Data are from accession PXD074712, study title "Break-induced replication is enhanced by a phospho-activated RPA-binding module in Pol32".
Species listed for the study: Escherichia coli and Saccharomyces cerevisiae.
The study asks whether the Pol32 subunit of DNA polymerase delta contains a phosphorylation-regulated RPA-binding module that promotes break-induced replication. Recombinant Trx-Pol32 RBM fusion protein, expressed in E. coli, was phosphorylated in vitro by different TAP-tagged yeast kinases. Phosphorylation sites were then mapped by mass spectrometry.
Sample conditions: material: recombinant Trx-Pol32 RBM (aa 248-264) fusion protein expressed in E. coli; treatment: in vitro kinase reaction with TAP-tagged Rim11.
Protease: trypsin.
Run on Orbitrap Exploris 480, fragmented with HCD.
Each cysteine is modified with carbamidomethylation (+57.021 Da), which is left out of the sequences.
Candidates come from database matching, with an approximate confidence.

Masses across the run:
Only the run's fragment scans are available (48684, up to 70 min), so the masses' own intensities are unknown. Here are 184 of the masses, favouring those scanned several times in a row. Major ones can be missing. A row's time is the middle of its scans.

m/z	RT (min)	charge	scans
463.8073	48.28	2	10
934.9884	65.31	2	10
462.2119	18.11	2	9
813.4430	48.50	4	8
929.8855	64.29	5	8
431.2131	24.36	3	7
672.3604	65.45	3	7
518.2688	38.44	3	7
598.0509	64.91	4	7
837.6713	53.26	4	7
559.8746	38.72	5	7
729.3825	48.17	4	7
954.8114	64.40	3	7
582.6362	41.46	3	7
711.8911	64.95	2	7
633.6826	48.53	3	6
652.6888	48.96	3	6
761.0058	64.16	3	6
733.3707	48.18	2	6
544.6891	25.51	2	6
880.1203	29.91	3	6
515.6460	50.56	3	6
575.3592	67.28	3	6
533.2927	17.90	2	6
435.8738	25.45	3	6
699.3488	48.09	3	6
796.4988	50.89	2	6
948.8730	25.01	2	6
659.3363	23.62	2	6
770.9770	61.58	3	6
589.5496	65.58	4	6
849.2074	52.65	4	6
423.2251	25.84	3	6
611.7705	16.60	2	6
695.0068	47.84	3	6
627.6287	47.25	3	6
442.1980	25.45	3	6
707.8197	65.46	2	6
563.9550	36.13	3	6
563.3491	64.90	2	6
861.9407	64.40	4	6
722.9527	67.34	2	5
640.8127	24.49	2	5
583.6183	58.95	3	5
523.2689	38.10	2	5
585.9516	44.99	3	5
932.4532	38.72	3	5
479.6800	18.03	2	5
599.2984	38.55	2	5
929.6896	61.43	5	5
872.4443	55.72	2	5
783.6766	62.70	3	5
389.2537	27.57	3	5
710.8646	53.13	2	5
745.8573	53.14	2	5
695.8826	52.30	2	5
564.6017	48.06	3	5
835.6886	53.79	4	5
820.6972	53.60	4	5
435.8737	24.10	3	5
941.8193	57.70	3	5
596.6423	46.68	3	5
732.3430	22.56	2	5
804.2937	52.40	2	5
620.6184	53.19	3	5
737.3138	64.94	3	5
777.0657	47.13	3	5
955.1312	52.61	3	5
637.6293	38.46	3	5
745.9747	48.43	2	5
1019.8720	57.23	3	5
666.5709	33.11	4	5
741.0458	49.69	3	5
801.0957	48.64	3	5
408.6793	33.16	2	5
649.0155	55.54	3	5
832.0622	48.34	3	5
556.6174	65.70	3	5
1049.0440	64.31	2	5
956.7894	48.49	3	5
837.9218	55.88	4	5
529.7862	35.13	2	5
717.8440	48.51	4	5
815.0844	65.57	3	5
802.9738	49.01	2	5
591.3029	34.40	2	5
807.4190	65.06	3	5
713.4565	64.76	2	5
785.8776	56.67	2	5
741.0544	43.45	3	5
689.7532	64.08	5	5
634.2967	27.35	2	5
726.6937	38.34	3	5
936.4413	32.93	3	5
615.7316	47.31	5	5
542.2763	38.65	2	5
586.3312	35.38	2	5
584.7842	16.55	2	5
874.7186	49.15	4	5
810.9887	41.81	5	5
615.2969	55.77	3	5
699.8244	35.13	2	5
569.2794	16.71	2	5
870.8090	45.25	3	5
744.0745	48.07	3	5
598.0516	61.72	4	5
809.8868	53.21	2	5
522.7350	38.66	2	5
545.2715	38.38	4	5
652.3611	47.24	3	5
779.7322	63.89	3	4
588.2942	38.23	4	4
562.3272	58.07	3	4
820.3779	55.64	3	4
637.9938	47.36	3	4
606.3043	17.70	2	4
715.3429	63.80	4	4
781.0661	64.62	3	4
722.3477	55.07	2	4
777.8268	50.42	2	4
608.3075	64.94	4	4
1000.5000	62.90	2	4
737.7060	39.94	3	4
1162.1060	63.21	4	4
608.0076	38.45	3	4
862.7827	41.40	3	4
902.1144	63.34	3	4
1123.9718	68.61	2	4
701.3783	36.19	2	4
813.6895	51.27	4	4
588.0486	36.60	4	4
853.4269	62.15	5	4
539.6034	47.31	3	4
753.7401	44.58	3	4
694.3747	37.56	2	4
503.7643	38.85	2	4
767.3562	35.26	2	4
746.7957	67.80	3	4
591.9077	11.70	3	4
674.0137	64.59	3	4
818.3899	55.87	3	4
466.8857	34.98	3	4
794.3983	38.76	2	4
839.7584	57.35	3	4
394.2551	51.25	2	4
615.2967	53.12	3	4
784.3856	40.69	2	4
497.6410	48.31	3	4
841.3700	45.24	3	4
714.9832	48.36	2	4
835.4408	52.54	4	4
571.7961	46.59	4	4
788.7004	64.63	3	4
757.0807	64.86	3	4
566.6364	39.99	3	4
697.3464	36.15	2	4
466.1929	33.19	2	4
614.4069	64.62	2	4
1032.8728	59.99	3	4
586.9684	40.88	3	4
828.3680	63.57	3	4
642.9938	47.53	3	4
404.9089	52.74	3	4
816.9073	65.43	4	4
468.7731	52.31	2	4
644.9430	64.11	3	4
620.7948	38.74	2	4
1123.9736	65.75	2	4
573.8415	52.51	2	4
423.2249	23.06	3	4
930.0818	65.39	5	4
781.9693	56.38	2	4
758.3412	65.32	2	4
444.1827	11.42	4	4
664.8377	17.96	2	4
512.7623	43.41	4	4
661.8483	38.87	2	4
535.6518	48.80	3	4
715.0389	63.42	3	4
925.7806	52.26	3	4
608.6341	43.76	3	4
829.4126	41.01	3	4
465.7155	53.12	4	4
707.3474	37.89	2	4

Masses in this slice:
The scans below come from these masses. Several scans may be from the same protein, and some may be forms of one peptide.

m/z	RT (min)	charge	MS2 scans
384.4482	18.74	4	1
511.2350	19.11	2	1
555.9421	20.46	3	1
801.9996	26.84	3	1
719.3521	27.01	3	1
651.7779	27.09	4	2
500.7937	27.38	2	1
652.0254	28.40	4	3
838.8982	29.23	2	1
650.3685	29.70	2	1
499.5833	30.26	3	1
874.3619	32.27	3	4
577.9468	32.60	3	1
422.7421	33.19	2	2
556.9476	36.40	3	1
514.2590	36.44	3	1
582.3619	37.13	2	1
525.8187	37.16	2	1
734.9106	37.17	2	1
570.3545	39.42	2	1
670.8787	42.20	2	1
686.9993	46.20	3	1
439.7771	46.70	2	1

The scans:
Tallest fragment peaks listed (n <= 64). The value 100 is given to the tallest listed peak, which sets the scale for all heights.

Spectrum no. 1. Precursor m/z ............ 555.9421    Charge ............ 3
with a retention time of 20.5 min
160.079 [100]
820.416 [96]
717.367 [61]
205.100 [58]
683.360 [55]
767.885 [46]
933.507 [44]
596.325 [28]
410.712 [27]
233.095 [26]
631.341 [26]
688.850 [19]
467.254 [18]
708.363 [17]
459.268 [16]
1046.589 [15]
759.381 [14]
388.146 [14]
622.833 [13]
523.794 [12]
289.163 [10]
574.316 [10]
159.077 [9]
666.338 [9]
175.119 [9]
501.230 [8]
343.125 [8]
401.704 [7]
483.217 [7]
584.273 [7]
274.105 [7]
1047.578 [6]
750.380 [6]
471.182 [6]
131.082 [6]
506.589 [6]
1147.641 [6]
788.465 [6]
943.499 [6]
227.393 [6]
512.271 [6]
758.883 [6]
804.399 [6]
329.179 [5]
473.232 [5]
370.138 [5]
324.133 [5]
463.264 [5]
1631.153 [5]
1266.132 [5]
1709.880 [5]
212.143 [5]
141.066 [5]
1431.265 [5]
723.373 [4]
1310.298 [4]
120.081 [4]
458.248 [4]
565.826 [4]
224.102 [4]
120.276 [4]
Rank 1: MTGDNTLIHSHGINR
Match confidence: 99%
Source protein: Hydrogenase-2 small chain (hybO, P69743)
What each peak is:
* 131.082 = int. TG-CO
* 141.066 = int. TG-H2O
* 159.077 = int. TG
* 175.119 = y1
* 205.100 = a2
* 233.095 = b2
* 274.105 = int. TGD
* 289.163 = y2
* 329.179 = int. NTL
* 388.146 = int. TGDN
* 401.704 = y7-H2O++
* 410.712 = y7++
* 458.248 = y8-H2O++
* 459.268 = y4
* 467.254 = y8++
* 523.794 = y9++
* 574.316 = y10++
* 596.325 = y5
* 622.833 = y11-NH3++
* 631.341 = y11++
* 666.338 = y6-NH3
* 683.360 = y6
* 688.850 = y12++
* 708.363 = y13-H2O++
* 717.367 = y13++
* 758.883 = y14-H2O++
* 759.381 = y14-NH3++
* 767.885 = y14++
* 820.416 = y7
* 933.507 = y8
* 1046.589 = y9
* 1147.641 = y10

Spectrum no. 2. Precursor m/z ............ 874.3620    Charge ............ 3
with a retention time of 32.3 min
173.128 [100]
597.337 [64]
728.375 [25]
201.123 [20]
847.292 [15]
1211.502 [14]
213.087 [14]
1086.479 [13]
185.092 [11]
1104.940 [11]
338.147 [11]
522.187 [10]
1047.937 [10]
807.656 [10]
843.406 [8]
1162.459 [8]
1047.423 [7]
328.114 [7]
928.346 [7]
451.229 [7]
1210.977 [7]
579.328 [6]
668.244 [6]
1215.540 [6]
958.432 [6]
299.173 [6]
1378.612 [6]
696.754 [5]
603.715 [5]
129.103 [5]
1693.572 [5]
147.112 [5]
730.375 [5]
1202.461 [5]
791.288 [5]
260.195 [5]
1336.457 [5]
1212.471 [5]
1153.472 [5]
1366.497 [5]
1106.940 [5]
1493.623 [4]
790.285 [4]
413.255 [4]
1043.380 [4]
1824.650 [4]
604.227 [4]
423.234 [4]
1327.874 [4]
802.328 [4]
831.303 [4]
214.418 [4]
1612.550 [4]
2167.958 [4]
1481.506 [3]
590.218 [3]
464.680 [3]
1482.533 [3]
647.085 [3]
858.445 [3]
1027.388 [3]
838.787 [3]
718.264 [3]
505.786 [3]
Rank 1: TVPDNGN(+0.98)YEHDYEGADDMPSH(+15.99)IK
Match confidence: 65%
Other contenders: TVPDN(+0.98)GNYEHDYEGADDM(+15.99)PSHIK 20%; TVPDNGN(+0.98)YEHDYEGADDMP(+15.99)SHIK 10%
Same sequence; the site is what is uncertain.
Source protein: UPF0047 protein YjbQ (yjbQ, P0AF49)
What each peak is (first sequence):
* 129.103 = y1-H2O
* 147.112 = y1
* 173.128 = a2
* 185.092 = int. PS
* 201.123 = b2
* 213.087 = int. PD
* 260.195 = y2
* 299.173 = y5++
* 338.147 = int. PSH(+15.99)
* 413.255 = y3
* 451.229 = int. PSH(+15.99)I
* 579.328 = y5-H2O
* 597.337 = y5
* 728.375 = y6
* 807.656 = y21+++
* 843.406 = y7
* 958.432 = y8
* 1047.937 = y18++
* 1086.479 = y10
* 1104.940 = b20++
* 1153.472 = y20-H2O++
* 1162.459 = y20++
* 1202.461 = y21-NH3++
* 1210.977 = y21++
* 1215.540 = y11
* 1378.612 = y12
* 1493.623 = y13

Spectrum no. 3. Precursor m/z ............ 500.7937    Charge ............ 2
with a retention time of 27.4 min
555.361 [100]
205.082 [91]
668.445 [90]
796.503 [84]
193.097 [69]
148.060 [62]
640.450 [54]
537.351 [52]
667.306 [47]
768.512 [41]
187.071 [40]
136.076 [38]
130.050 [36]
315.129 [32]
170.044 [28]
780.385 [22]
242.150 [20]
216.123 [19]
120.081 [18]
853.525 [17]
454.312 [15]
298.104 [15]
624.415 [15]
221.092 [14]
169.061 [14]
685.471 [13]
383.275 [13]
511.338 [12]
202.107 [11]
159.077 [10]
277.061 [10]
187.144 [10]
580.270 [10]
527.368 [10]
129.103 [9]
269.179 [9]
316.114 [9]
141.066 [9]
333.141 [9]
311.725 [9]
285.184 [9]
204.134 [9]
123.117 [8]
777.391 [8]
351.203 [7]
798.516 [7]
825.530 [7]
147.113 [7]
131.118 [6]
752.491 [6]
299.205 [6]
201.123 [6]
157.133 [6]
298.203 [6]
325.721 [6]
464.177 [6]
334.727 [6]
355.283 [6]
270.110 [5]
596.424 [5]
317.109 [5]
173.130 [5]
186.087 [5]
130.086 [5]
Rank 1: RIIATLQGE
Match confidence: 99%
Source protein: UPF0047 protein YjbQ (yjbQ, P0AF49)
What each peak is:
* 130.050 = y1-H2O
* 148.060 = y1
* 186.087 = int. QG
* 187.071 = y2-H2O
* 205.082 = y2
* 242.150 = int. LQ
* 269.179 = b5-H2O++
* 315.129 = y3-H2O
* 316.114 = y3-NH3
* 325.721 = b6-H2O++
* 333.141 = y3
* 334.727 = b6++
* 355.283 = a3
* 383.275 = b3
* 454.312 = b4
* 527.368 = a5
* 537.351 = b5-H2O
* 555.361 = b5
* 640.450 = a6
* 668.445 = b6
* 768.512 = a7
* 796.503 = b7
* 825.530 = a8
* 853.525 = b8

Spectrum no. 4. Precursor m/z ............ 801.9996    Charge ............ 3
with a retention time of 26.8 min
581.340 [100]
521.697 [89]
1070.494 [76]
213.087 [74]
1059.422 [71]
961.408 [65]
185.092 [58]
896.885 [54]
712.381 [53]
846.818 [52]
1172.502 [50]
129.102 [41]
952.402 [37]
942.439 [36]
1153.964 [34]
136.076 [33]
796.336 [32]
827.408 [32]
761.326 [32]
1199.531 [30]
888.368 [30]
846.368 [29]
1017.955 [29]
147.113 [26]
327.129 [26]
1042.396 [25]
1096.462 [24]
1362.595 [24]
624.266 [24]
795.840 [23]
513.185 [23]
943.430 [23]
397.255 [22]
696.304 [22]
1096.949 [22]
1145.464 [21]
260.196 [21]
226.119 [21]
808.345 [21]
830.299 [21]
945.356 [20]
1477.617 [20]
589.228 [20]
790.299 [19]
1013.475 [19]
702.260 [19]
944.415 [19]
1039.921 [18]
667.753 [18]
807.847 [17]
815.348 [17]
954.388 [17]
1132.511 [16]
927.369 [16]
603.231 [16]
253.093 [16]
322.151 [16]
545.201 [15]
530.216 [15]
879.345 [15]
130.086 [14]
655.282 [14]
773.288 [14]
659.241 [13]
Rank 1: PDNGNYEHDYEGADDMPSHIK
Match confidence: 99%
Source protein: UPF0047 protein YjbQ (yjbQ, P0AF49)
What each peak is:
* 129.102 = y1-H2O
* 130.086 = y1-NH3
* 136.076 = immonium Y
* 147.113 = y1
* 185.092 = a2
* 213.087 = b2
* 253.093 = int. HD
* 260.196 = y2
* 322.151 = int. PSH
* 327.129 = b3
* 397.255 = y3
* 513.185 = b9-NH3++
* 521.697 = b9++
* 545.201 = int. YEHD
* 581.340 = y5
* 603.231 = b10++
* 659.241 = b11-NH3++
* 667.753 = b11++
* 712.381 = y6
* 790.299 = b7
* 807.847 = y14++
* 808.345 = y14++ iso1
* 827.408 = y7
* 846.818 = b15++
* 927.369 = b8
* 942.439 = y8
* 1013.475 = y9
* 1042.396 = b9
* 1070.494 = y10
* 1096.462 = y19++
* 1145.464 = y20-NH3++
* 1153.964 = y20++
* 1199.531 = y11
* 1362.595 = y12
* 1477.617 = y13

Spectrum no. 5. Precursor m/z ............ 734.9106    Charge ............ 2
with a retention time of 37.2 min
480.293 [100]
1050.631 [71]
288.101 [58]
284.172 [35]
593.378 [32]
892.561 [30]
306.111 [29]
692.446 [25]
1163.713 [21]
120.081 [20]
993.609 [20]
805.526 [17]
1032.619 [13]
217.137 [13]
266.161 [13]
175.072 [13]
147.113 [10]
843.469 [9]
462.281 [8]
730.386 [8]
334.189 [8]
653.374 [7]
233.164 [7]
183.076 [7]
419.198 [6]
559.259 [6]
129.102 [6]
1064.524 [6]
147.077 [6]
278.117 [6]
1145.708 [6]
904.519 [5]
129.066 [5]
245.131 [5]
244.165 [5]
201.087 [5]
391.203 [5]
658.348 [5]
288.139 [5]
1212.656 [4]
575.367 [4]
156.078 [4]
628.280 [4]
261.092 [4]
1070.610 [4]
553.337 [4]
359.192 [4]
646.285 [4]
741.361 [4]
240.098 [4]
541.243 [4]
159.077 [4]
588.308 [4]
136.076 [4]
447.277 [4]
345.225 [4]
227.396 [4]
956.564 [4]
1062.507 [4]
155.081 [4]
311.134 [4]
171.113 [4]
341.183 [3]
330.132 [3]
Rank 1: SSMLGTSLVLPVHK
Match confidence: 99%
Source protein: UPF0047 protein YjbQ (yjbQ, P0AF49)
What each peak is:
* 129.102 = y1-H2O
* 147.077 = a2
* 147.113 = y1
* 159.077 = int. GT
* 171.113 = int. LG
* 175.072 = b2
* 217.137 = int. ML-CO
* 245.131 = int. ML
* 266.161 = y2-H2O
* 278.117 = a3
* 284.172 = y2
* 288.101 = b3-H2O
* 306.111 = b3
* 334.189 = int. PVH
* 359.192 = int. LGTS
* 391.203 = a4
* 419.198 = b4
* 462.281 = y4-H2O
* 480.293 = y4
* 559.259 = b6-H2O
* 593.378 = y5
* 646.285 = b7-H2O
* 692.446 = y6
* 805.526 = y7
* 892.561 = y8
* 993.609 = y9
* 1032.619 = y10-H2O
* 1050.631 = y10
* 1145.708 = y11-H2O
* 1163.713 = y11

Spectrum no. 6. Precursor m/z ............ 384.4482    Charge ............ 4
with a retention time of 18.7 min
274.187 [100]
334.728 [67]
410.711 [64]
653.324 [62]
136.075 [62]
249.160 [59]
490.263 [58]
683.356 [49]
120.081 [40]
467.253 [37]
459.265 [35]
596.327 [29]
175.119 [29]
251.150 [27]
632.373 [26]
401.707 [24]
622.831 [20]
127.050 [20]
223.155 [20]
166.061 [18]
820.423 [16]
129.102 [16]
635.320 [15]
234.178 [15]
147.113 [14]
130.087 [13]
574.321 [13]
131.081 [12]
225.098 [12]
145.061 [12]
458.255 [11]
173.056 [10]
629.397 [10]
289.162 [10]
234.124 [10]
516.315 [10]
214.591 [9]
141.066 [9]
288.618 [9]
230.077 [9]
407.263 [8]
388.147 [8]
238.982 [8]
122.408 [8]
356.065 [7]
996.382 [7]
Relative to scan 1, the neutral mass is about 131.04 Da lighter. The peaks in common include that scan's y2, y4, y5, y6, y7, y7++, y8++ and y10++.
Rank 1: TGDNTLIHSHGINR
Match confidence: 99%
Source protein: Hydrogenase-2 small chain (hybO, P69743)
What each peak is:
* 131.081 = a2
* 141.066 = b2-H2O
* 175.119 = y1
* 289.162 = y2
* 388.147 = b4
* 401.707 = y7-H2O++
* 410.711 = y7++
* 458.255 = y8-H2O++
* 459.265 = y4
* 467.253 = y8++
* 574.321 = y10++
* 596.327 = y5
* 622.831 = y11-NH3++
* 683.356 = y6
* 820.423 = y7

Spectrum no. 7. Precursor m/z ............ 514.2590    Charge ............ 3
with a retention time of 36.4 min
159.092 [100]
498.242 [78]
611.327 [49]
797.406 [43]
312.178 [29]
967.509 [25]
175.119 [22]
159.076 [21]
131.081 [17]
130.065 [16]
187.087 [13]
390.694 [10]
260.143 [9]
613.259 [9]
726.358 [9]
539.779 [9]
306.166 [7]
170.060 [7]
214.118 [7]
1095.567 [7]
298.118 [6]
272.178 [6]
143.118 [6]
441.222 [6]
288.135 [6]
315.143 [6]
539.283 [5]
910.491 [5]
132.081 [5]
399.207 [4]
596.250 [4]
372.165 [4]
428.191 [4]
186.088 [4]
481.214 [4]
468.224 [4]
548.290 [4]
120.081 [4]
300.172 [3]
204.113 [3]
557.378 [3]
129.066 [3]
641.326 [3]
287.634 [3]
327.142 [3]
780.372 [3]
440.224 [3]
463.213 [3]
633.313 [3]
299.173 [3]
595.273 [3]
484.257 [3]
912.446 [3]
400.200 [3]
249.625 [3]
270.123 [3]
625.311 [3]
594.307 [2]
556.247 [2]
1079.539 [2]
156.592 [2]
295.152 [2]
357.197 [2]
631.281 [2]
Rank 1: TGTWQGIWLGEHR
Match confidence: 99%
Source protein: UPF0047 protein YjbQ (yjbQ, P0AF49)
What each peak is:
* 131.081 = a2
* 156.592 = y2++
* 159.076 = b2
* 159.092 = immonium W
* 175.119 = y1
* 186.088 = int. QG
* 249.625 = y4++
* 270.123 = int. TW-H2O
* 272.178 = int. IW-CO
* 288.135 = int. TW
* 295.152 = y2-NH3
* 299.173 = int. QGI
* 300.172 = int. IW
* 306.166 = y5++
* 312.178 = y2
* 315.143 = int. WQ
* 372.165 = int. WQG
* 390.694 = y6-NH3++
* 399.207 = y6++
* 428.191 = b4-H2O
* 441.222 = y3
* 481.214 = y4-NH3
* 484.257 = y8++
* 498.242 = y4
* 539.283 = y9-H2O++
* 539.779 = y9-NH3++
* 548.290 = y9++
* 556.247 = b5-H2O
* 611.327 = y5
* 631.281 = b6
* 641.326 = y10++
* 726.358 = b7-H2O
* 780.372 = y6-NH3
* 797.406 = y6
* 910.491 = y7
* 967.509 = y8
* 1095.567 = y9

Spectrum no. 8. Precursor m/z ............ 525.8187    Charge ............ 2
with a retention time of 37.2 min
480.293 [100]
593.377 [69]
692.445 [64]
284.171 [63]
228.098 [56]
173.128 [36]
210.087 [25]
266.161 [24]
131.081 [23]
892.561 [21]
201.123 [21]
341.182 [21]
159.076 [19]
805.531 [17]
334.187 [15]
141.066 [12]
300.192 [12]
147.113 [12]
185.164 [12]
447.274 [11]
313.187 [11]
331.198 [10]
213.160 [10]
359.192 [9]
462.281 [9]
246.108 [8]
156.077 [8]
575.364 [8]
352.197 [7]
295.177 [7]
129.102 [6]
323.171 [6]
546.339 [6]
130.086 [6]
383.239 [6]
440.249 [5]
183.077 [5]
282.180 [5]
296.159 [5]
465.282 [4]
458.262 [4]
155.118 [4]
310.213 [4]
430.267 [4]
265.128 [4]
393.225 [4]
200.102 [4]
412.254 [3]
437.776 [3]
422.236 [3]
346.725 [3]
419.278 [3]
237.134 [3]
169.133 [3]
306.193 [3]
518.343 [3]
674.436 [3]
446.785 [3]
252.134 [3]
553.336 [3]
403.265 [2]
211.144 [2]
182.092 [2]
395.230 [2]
Against scan 5, this peptide measures about 418.18 Da lighter. The peaks in common include that scan's y1, y2, y4, y5, y6, y7 and y8.
Rank 1: GTSLVLPVHK
Match confidence: 99%
Source protein: UPF0047 protein YjbQ (yjbQ, P0AF49)
What each peak is:
* 129.102 = y1-H2O
* 130.086 = y1-NH3
* 131.081 = a2
* 141.066 = b2-H2O
* 147.113 = y1
* 159.076 = b2
* 173.128 = int. SL-CO
* 185.164 = int. LV-CO
* 201.123 = int. SL
* 211.144 = int. LP
* 213.160 = int. LV
* 228.098 = b3-H2O
* 237.134 = int. VH
* 246.108 = b3
* 266.161 = y2-H2O
* 282.180 = int. SLV-H2O
* 284.171 = y2
* 300.192 = int. SLV
* 310.213 = int. VLP
* 331.198 = a4
* 334.187 = int. PVH
* 341.182 = b4-H2O
* 346.725 = y6++
* 359.192 = b4
* 383.239 = y3
* 403.265 = y7++
* 430.267 = a5
* 437.776 = y8-H2O++
* 440.249 = b5-H2O
* 446.785 = y8++
* 447.274 = int. LPVH
* 458.262 = b5
* 462.281 = y4-H2O
* 480.293 = y4
* 553.336 = b6-H2O
* 593.377 = y5
* 692.445 = y6
* 805.531 = y7
* 892.561 = y8

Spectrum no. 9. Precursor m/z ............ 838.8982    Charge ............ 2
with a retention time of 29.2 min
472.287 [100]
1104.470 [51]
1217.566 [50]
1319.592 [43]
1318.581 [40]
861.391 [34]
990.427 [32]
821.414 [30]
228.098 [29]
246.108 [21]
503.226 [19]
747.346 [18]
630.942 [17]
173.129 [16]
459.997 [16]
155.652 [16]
Rank 1: SASLTLNENCDPTVR
Match confidence: 99%
Source protein: UPF0047 protein YjbQ (yjbQ, P0AF49)
What each peak is:
* 228.098 = b3-H2O
* 246.108 = b3
* 472.287 = y4
* 747.346 = y6
* 861.391 = y7
* 990.427 = y8
* 1104.470 = y9
* 1217.566 = y10

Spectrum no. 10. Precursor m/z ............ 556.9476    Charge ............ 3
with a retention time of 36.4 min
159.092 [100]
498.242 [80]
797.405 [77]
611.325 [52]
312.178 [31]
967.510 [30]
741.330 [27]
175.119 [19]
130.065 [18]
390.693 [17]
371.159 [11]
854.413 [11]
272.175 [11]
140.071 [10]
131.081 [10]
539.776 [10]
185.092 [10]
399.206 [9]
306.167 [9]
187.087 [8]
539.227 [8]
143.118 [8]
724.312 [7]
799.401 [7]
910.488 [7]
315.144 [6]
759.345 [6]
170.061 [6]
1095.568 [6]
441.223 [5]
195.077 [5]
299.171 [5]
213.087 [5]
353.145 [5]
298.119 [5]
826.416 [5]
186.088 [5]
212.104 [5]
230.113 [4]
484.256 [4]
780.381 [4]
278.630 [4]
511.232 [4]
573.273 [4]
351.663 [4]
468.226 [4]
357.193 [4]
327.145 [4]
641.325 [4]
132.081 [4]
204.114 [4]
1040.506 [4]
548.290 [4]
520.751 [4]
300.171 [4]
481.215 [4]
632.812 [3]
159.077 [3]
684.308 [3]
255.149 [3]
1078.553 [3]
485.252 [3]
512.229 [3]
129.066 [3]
Against scan 7, the neutral mass is about 128.07 Da heavier. Shared peaks include scan 7's y6, y6++, y7, y8, y8++, y9, y9++ and y10++. Shifted by that mass: that scan's b6 to 759.345 (b7 here).
Rank 1: QTGTWQGIWLGEHR
Match confidence: 99%
Source protein: UPF0047 protein YjbQ (yjbQ, P0AF49)
What each peak is:
* 131.081 = int. TG-CO
* 159.077 = int. TG
* 159.092 = immonium W
* 175.119 = y1
* 186.088 = int. QG
* 212.104 = b2-H2O
* 213.087 = b2-NH3
* 230.113 = b2
* 272.175 = int. IW-CO
* 299.171 = int. QGI
* 300.171 = int. IW
* 306.167 = y5++
* 312.178 = y2
* 315.144 = int. WQ
* 357.193 = int. GIW
* 371.159 = b4-NH3
* 390.693 = y6-NH3++
* 399.206 = y6++
* 441.223 = y3
* 481.215 = y4-NH3
* 484.256 = y8++
* 485.252 = int. WQGI
* 498.242 = y4
* 539.776 = y9-NH3++
* 548.290 = y9++
* 611.325 = y5
* 632.812 = y10-NH3++
* 641.325 = y10++
* 684.308 = b6-H2O
* 741.330 = b7-H2O
* 759.345 = b7
* 780.381 = y6-NH3
* 797.405 = y6
* 854.413 = b8-H2O
* 910.488 = y7
* 967.510 = y8
* 1095.568 = y9

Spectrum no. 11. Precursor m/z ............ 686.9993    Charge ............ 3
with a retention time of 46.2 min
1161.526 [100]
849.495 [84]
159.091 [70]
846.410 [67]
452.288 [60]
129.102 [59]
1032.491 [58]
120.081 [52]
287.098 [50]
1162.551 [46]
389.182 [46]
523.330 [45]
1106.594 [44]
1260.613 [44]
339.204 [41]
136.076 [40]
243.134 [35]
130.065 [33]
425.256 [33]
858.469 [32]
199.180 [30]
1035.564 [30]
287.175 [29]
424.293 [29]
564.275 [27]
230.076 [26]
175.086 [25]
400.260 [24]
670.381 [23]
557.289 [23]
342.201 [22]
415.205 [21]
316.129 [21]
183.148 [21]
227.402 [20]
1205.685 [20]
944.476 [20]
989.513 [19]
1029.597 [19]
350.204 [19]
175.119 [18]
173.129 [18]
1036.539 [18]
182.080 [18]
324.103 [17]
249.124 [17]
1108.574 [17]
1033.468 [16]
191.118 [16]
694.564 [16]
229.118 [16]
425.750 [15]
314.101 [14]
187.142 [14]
Rank 1: DNGIYCMVAGEPIVDHIR
Match confidence: 90%
Source protein: Hydrogenase-2 small chain (hybO, P69743)
What each peak is:
* 136.076 = immonium Y
* 175.119 = y1
* 230.076 = b2
* 287.098 = b3
* 425.256 = y3
* 849.495 = y7
* 1035.564 = y9
* 1106.594 = y10
* 1205.685 = y11

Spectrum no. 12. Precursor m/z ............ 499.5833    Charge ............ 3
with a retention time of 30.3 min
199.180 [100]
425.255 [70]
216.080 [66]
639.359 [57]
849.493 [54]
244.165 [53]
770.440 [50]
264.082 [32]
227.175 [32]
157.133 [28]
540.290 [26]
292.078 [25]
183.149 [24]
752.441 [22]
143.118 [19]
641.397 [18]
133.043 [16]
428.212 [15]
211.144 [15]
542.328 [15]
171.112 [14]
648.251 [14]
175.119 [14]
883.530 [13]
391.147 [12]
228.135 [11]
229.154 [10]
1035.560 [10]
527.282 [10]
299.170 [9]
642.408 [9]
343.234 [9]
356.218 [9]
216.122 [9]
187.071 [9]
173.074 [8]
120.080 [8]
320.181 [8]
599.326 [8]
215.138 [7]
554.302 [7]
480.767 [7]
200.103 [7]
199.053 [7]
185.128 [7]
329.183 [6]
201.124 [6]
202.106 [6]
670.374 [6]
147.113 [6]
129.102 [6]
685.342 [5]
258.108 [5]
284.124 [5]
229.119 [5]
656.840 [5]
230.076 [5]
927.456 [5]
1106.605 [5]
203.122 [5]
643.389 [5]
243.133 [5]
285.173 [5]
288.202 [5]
Compared with scan 11, this peptide measures about 562.25 Da lighter. Recurring here: scan 11's y1, y7, y9 and y10.
Rank 1: CMVAGEPIVDHIR
Match confidence: 99%
Source protein: Hydrogenase-2 small chain (hybO, P69743)
What each peak is:
* 133.043 = a1
* 175.119 = y1
* 228.135 = int. VAG
* 258.108 = int. AGE
* 264.082 = a2
* 284.124 = int. GEP
* 288.202 = y2
* 292.078 = b2
* 320.181 = y5++
* 391.147 = b3
* 480.767 = y8-H2O++
* 540.290 = y4
* 639.359 = y5
* 648.251 = b6
* 752.441 = y6
* 849.493 = y7
* 1035.560 = y9
* 1106.605 = y10

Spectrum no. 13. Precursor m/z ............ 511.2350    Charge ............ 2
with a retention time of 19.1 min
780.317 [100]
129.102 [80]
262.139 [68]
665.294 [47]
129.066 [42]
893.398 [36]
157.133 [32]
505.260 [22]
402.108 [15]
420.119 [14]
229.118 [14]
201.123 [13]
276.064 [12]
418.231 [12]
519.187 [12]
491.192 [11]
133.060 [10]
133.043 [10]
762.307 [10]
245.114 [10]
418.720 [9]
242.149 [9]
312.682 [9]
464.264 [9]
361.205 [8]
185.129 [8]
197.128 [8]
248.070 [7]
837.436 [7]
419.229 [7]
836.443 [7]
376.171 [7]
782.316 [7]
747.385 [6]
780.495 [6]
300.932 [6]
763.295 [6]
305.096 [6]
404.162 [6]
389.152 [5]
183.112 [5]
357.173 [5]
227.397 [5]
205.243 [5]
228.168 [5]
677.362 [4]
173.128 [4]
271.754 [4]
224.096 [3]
Rank 1: GALDCSGVKD
Match confidence: 99%
Source protein: Small ribosomal subunit protein uS12 (rpsL, P0A7S5)
What each peak is:
* 129.066 = b2
* 133.043 = immonium C(cam)
* 157.133 = int. AL-CO
* 185.129 = int. AL
* 201.123 = int. LD-CO
* 228.168 = int. VK
* 229.118 = int. LD
* 242.149 = b3
* 245.114 = y2-NH3
* 248.070 = int. CS
* 262.139 = y2
* 276.064 = int. DC
* 357.173 = b4
* 361.205 = y3
* 404.162 = int. CSGV
* 418.231 = y4
* 420.119 = int. DCSG
* 505.260 = y5
* 665.294 = y6
* 762.307 = y7-H2O
* 763.295 = y7-NH3
* 780.317 = y7
* 893.398 = y8

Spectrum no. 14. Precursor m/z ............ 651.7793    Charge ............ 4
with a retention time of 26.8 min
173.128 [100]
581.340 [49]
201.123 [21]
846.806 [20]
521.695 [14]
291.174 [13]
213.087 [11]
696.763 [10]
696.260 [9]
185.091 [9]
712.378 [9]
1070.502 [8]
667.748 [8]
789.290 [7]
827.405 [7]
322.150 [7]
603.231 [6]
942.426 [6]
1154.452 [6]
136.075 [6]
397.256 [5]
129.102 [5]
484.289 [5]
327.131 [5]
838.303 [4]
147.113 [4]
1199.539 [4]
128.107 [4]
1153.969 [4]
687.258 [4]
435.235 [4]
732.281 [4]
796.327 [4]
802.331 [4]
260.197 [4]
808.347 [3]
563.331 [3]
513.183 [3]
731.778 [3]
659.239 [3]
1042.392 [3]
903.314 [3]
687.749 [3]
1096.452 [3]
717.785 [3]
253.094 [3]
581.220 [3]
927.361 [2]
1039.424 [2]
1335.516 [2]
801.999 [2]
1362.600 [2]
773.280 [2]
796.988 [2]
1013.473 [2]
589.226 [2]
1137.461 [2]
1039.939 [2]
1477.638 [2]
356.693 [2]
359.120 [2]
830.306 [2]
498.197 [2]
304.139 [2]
Relative to scan 4, this peptide measures about 200.11 Da heavier. Shared peaks include scan 4's y8, y9, y10, y11, y12, y13, y19++ and y20++.
Rank 1: TVPDNGNYEHDYEGADDMPSHIK
Match confidence: 99%
Source protein: UPF0047 protein YjbQ (yjbQ, P0AF49)
What each peak is:
* 129.102 = y1-H2O
* 136.075 = immonium Y
* 147.113 = y1
* 173.128 = a2
* 185.091 = int. PS
* 201.123 = b2
* 213.087 = int. PD
* 253.094 = int. HD
* 260.197 = y2
* 291.174 = y5++
* 304.139 = int. PSH-H2O
* 322.150 = int. PSH
* 327.131 = int. PDN
* 356.693 = y6++
* 359.120 = int. GADD
* 397.256 = y3
* 435.235 = int. PSHI
* 484.289 = y4
* 498.197 = int. PDNGN
* 563.331 = y5-H2O
* 581.340 = y5
* 712.378 = y6
* 796.327 = b14++
* 801.999 = y21+++
* 802.331 = y21+++ iso1
* 827.405 = y7
* 942.426 = y8
* 1013.473 = y9
* 1039.424 = y18++
* 1070.502 = y10
* 1096.452 = y19++
* 1153.969 = y20++
* 1199.539 = y11
* 1362.600 = y12
* 1477.638 = y13

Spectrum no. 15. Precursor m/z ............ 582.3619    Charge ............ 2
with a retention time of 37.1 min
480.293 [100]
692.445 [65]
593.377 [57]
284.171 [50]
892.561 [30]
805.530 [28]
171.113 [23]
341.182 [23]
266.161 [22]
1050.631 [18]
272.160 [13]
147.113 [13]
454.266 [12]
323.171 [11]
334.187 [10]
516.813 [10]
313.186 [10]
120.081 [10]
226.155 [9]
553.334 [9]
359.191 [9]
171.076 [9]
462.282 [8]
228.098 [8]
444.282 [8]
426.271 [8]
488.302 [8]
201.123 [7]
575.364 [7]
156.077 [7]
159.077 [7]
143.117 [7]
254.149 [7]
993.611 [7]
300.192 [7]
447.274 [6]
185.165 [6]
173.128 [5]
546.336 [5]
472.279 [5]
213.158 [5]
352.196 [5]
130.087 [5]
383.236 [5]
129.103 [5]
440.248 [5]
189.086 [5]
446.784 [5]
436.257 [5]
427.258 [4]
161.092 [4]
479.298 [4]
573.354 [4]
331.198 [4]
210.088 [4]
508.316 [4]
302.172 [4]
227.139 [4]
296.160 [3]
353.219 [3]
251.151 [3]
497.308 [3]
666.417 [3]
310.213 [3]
Against scan 8, this peptide measures about 113.09 Da heavier. The peaks in common include that scan's y2, y3, y4, y5, y6, y7, y8 and y8++. Shifted by that mass: that scan's b2 to 272.160 (b3 here), b3 to 359.191 (b4 here), b4 to 472.279 (b5 here).
Rank 1: LGTSLVLPVHK
Match confidence: 99%
Source protein: UPF0047 protein YjbQ (yjbQ, P0AF49)
What each peak is:
* 129.103 = y1-H2O
* 130.087 = y1-NH3
* 143.117 = a2
* 147.113 = y1
* 159.077 = int. GT
* 161.092 = int. TS-CO
* 171.076 = int. TS-H2O
* 171.113 = b2
* 173.128 = int. SL-CO
* 185.165 = int. LV-CO
* 189.086 = int. TS
* 201.123 = int. SL
* 213.158 = int. LV
* 254.149 = b3-H2O
* 266.161 = y2-H2O
* 272.160 = b3
* 284.171 = y2
* 300.192 = int. SLV
* 302.172 = int. TSL
* 310.213 = int. VLP
* 331.198 = a4
* 334.187 = int. PVH
* 341.182 = b4-H2O
* 359.191 = b4
* 383.236 = y3
* 444.282 = a5
* 446.784 = y8++
* 447.274 = int. LPVH
* 454.266 = b5-H2O
* 462.282 = y4-H2O
* 472.279 = b5
* 480.293 = y4
* 488.302 = y9-H2O++
* 497.308 = y9++
* 516.813 = y10-H2O++
* 553.334 = b6-H2O
* 573.354 = precursor-H2O++
* 593.377 = y5
* 666.417 = b7-H2O
* 692.445 = y6
* 805.530 = y7
* 892.561 = y8
* 993.611 = y9
* 1050.631 = y10

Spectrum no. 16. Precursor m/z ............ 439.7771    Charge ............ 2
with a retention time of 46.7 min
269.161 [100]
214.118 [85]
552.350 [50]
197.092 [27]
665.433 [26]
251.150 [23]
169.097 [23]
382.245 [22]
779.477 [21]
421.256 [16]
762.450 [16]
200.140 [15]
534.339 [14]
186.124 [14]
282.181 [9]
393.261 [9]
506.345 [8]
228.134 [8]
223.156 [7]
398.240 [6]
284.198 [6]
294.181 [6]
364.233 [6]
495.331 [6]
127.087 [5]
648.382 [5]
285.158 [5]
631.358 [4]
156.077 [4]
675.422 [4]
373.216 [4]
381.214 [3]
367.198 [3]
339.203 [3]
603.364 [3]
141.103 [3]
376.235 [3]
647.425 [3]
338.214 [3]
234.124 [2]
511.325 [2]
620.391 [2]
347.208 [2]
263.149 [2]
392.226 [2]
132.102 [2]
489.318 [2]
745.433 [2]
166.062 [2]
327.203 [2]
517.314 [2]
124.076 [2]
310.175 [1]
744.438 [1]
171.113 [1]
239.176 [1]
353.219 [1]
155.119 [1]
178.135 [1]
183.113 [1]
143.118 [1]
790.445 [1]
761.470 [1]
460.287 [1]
Rank 1: VNIGLLHL
Match confidence: 99%
Source protein: UPF0047 protein YjbQ (yjbQ, P0AF49)
What each peak is:
* 132.102 = y1
* 143.118 = int. IG-CO
* 171.113 = int. IG
* 186.124 = a2
* 197.092 = b2-NH3
* 200.140 = int. NI-CO
* 214.118 = b2
* 228.134 = int. NI
* 251.150 = y2-H2O
* 269.161 = y2
* 284.198 = int. IGL
* 285.158 = int. NIG
* 310.175 = b3-NH3
* 327.203 = b3
* 364.233 = y3-H2O
* 367.198 = b4-NH3
* 382.245 = y3
* 398.240 = int. NIGL
* 421.256 = int. GLLH
* 495.331 = y4
* 552.350 = y5
* 665.433 = y6
* 762.450 = y7-NH3
* 779.477 = y7

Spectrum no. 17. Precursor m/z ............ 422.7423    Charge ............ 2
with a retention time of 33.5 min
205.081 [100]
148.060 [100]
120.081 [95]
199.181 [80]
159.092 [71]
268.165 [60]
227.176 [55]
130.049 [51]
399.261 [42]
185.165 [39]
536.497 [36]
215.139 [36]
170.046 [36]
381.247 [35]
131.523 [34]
Against scan 3, the neutral mass is about 156.10 Da lighter. Shared peaks include that scan's y1 and y2. Shifted by that mass: that scan's b3 to 227.176 (b2 here), b5 to 399.261 (b4 here).
Rank 1: IIATLQGE
Match confidence: 98%
Source protein: UPF0047 protein YjbQ (yjbQ, P0AF49)
What each peak is:
* 130.049 = y1-H2O
* 148.060 = y1
* 199.181 = a2
* 205.081 = y2
* 215.139 = int. TL
* 227.176 = b2
* 381.247 = b4-H2O
* 399.261 = b4

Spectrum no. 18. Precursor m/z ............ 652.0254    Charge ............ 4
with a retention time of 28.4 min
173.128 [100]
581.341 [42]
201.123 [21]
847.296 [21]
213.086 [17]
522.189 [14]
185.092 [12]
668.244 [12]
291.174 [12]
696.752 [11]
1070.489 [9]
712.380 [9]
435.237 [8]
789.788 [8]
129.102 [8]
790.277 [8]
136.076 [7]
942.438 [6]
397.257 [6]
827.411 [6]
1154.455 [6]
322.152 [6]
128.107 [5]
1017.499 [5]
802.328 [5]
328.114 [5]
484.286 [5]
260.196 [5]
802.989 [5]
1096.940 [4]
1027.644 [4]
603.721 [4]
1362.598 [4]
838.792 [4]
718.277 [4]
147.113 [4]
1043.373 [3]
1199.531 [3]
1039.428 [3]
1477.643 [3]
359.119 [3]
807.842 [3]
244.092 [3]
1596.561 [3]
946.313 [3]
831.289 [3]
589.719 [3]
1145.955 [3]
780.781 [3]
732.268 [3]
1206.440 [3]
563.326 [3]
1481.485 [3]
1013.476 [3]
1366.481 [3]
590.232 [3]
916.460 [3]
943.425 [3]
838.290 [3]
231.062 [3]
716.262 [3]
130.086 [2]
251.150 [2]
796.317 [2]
Relative to scan 14, this peptide measures about 0.98 Da heavier. Shared peaks include that scan's y7, y8, y9, y10, y11, y12, y13 and y18++. Moved by the same mass, divided by the ion's charge: scan 14's y19++ to 1096.940, y20++ to 1154.455, y21+++ to 802.328.
Rank 1: TVPDN(+0.98)GNYEHDYEGADDMPSHIK
Match confidence: 95%
Source protein: UPF0047 protein YjbQ (yjbQ, P0AF49)
What each peak is:
* 129.102 = y1-H2O
* 130.086 = y1-NH3
* 136.076 = immonium Y
* 147.113 = y1
* 173.128 = a2
* 185.092 = int. PS
* 201.123 = b2
* 213.086 = int. PD
* 231.062 = int. DN(+0.98)
* 244.092 = int. GAD
* 251.150 = int. HI
* 260.196 = y2
* 291.174 = y5++
* 322.152 = int. PSH
* 328.114 = int. PDN(+0.98)
* 359.119 = int. GADD
* 397.257 = y3
* 435.237 = int. PSHI
* 484.286 = y4
* 563.326 = y5-H2O
* 581.341 = y5
* 712.380 = y6
* 802.328 = y21+++
* 807.842 = y14++
* 827.411 = y7
* 942.438 = y8
* 1013.476 = y9
* 1039.428 = y18++
* 1070.489 = y10
* 1096.940 = y19++
* 1145.955 = y20-NH3++
* 1154.455 = y20++
* 1199.531 = y11
* 1362.598 = y12
* 1477.643 = y13

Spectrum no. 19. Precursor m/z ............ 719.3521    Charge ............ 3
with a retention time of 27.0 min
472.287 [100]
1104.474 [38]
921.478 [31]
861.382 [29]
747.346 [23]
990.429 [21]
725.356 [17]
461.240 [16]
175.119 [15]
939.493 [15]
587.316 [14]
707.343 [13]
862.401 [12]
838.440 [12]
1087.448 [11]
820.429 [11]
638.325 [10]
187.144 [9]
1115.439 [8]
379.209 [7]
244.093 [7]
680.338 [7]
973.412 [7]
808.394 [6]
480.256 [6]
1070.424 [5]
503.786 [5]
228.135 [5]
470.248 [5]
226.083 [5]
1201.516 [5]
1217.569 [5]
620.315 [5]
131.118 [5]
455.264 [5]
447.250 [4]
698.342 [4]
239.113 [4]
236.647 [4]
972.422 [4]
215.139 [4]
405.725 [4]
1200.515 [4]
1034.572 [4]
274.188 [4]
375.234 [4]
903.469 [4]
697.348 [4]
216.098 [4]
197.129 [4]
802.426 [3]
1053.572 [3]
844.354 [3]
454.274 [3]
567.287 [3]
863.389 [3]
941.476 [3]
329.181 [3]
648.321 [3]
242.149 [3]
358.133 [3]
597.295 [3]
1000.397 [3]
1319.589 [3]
Against scan 9, this peptide measures about 479.25 Da heavier. The peaks in common include that scan's y4, y6, y7, y8 and y9. Shifted by that mass: that scan's b3 to 725.356 (b7 here).
Rank 1: LQHTSASLTLNENCDPTVR
Match confidence: 99%
Source protein: UPF0047 protein YjbQ (yjbQ, P0AF49)
What each peak is:
* 175.119 = y1
* 187.144 = int. LT-CO
* 197.129 = int. LT-H2O
* 215.139 = int. LT
* 216.098 = int. NE-CO
* 226.083 = int. NE-H2O
* 228.135 = y4-NH3++
* 236.647 = y4++
* 239.113 = int. HT
* 242.149 = b2
* 244.093 = int. NE
* 274.188 = y2
* 329.181 = int. TLN
* 358.133 = int. NEN
* 375.234 = y3
* 379.209 = b3
* 454.274 = y4-H2O
* 455.264 = y4-NH3
* 461.240 = b9-H2O++
* 470.248 = b9++
* 472.287 = y4
* 480.256 = b4
* 567.287 = b5
* 587.316 = y5
* 620.315 = b6-H2O
* 638.325 = b6
* 707.343 = b7-H2O
* 725.356 = b7
* 747.346 = y6
* 820.429 = b8-H2O
* 838.440 = b8
* 844.354 = y7-NH3
* 861.382 = y7
* 921.478 = b9-H2O
* 939.493 = b9
* 972.422 = y8-H2O
* 973.412 = y8-NH3
* 990.429 = y8
* 1034.572 = b10-H2O
* 1087.448 = y9-NH3
* 1104.474 = y9

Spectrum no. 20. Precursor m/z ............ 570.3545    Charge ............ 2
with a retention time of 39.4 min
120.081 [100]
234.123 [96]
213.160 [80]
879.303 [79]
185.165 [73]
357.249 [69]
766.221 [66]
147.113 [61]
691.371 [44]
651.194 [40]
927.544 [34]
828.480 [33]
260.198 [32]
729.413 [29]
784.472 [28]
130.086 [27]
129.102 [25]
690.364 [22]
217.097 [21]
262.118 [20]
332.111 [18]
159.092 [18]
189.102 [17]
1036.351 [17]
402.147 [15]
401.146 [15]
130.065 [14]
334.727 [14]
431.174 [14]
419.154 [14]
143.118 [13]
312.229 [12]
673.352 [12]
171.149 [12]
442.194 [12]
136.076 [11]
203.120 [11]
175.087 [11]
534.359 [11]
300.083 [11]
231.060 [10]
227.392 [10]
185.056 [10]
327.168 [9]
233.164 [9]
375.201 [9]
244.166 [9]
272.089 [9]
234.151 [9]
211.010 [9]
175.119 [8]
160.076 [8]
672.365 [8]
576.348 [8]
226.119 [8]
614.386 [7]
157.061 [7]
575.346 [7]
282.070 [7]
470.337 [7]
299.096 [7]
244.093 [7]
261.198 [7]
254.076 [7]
Rank 1: VLVVDGSIPLK
Match confidence: 99%
Source protein: Hydrogenase-2 small chain (hybO, P69743)
What each peak is:
* 129.102 = y1-H2O
* 130.086 = y1-NH3
* 147.113 = y1
* 185.165 = a2
* 213.160 = b2
* 260.198 = y2
* 312.229 = b3
* 357.249 = y3
* 470.337 = y4
* 614.386 = y6
* 729.413 = y7
* 828.480 = y8
* 927.544 = y9

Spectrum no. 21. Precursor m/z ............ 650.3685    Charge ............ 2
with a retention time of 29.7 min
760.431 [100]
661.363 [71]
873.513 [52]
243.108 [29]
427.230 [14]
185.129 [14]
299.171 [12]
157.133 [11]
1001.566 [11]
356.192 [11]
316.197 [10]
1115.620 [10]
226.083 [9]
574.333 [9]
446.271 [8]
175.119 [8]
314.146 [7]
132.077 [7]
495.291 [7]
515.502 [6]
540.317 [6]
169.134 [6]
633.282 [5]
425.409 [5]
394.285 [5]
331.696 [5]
Rank 1: LANQLVSQTGLR
Match confidence: 90%
Source protein: Inorganic triphosphatase (ygiF, P30871)
What each peak is:
* 157.133 = a2
* 175.119 = y1
* 185.129 = b2
* 243.108 = int. NQ
* 299.171 = b3
* 314.146 = int. ANQ
* 356.192 = int. NQL
* 427.230 = b4
* 446.271 = y4
* 540.317 = b5
* 574.333 = y5
* 661.363 = y6
* 760.431 = y7
* 873.513 = y8
* 1001.566 = y9
* 1115.620 = y10

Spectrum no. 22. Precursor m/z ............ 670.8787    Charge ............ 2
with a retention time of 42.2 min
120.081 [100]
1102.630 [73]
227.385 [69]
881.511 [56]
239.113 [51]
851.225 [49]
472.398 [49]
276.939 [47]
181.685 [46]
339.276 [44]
Rank 1: HTLMLFGGIVPR
Match confidence: 60%
Source protein: Inorganic triphosphatase (ygiF, P30871), if the peptide is right
What each peak is:
* 120.081 = immonium F
* 239.113 = b2
* 1102.630 = y10

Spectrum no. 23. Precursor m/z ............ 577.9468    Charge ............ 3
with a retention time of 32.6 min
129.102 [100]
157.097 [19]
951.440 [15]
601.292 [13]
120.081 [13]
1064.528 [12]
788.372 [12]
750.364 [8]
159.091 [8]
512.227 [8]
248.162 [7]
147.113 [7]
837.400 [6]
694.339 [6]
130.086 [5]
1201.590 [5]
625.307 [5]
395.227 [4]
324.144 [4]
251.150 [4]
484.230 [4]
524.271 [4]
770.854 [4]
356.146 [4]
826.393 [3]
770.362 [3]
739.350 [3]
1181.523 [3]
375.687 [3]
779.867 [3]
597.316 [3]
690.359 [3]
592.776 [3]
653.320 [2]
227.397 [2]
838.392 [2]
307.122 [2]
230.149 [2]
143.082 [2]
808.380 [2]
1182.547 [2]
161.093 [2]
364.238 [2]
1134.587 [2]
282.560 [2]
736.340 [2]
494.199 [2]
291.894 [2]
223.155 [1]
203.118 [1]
Rank 1: GVSTWHLNSPEEFTK
Match confidence: 99%
Source protein: Hydrogenase-2 large chain (hybC, P0ACE1)
What each peak is:
* 120.081 = immonium F
* 129.102 = a2
* 130.086 = y1-NH3
* 147.113 = y1
* 157.097 = b2
* 159.091 = immonium W
* 223.155 = int. HL-CO
* 230.149 = y2-H2O
* 248.162 = y2
* 251.150 = int. HL
* 324.144 = int. WH
* 356.146 = int. PEE
* 375.687 = y6++
* 395.227 = y3
* 512.227 = int. STWH
* 524.271 = y4
* 592.776 = y10-NH3++
* 601.292 = y10++
* 653.320 = y5
* 694.339 = y11++
* 736.340 = y12-NH3++
* 750.364 = y6
* 779.867 = y13-NH3++
* 788.372 = y13++
* 837.400 = y7
* 951.440 = y8
* 1064.528 = y9
* 1201.590 = y10

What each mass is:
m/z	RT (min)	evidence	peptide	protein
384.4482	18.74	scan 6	TGDNTLIHSHGINR	hybO
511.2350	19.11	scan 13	GALDCSGVKD	rpsL
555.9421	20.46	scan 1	MTGDNTLIHSHGINR	hybO
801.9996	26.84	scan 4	PDNGNYEHDYEGADDMPSHIK	yjbQ
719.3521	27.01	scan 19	LQHTSASLTLNENCDPTVR	yjbQ
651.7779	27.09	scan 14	TVPDNGNYEHDYEGADDMPSHIK	yjbQ
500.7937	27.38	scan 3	RIIATLQGE	yjbQ
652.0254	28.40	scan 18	TVPDN(+0.98)GNYEHDYEGADDMPSHIK	yjbQ
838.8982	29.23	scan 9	SASLTLNENCDPTVR	yjbQ
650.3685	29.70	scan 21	LANQLVSQTGLR	ygiF
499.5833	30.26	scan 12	CMVAGEPIVDHIR	hybO
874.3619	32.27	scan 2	TVPDNGN(+0.98)YEHDYEGADDMPSH(+15.99)IK (site uncertain)	yjbQ
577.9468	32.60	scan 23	GVSTWHLNSPEEFTK	hybC
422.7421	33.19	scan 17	IIATLQGE	yjbQ
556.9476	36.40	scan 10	QTGTWQGIWLGEHR	yjbQ
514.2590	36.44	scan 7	TGTWQGIWLGEHR	yjbQ
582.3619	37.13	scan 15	LGTSLVLPVHK	yjbQ
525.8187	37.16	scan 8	GTSLVLPVHK	yjbQ
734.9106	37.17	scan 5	SSMLGTSLVLPVHK	yjbQ
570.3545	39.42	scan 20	VLVVDGSIPLK	hybO
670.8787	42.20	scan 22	HTLMLFGGIVPR (uncertain)	ygiF, if the peptide is right
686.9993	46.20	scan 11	DNGIYCMVAGEPIVDHIR	hybO
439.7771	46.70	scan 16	VNIGLLHL	yjbQ

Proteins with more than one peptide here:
- Scans 1, 6, 11, 12 and 20: 5 peptides of Hydrogenase-2 small chain (hybO, P69743). These scans cover residues 1-15 and 114-142 of its 372 residues.
- Scans 2, 3, 4, 5, 7, 8, 9, 10, 14, 15, 16, 17, 18 and 19: 12 peptides of UPF0047 protein YjbQ (yjbQ, P0AF49). These scans cover residues 33-40, 42-60, 70-106, 110-123 and 130-138 of its 138 residues.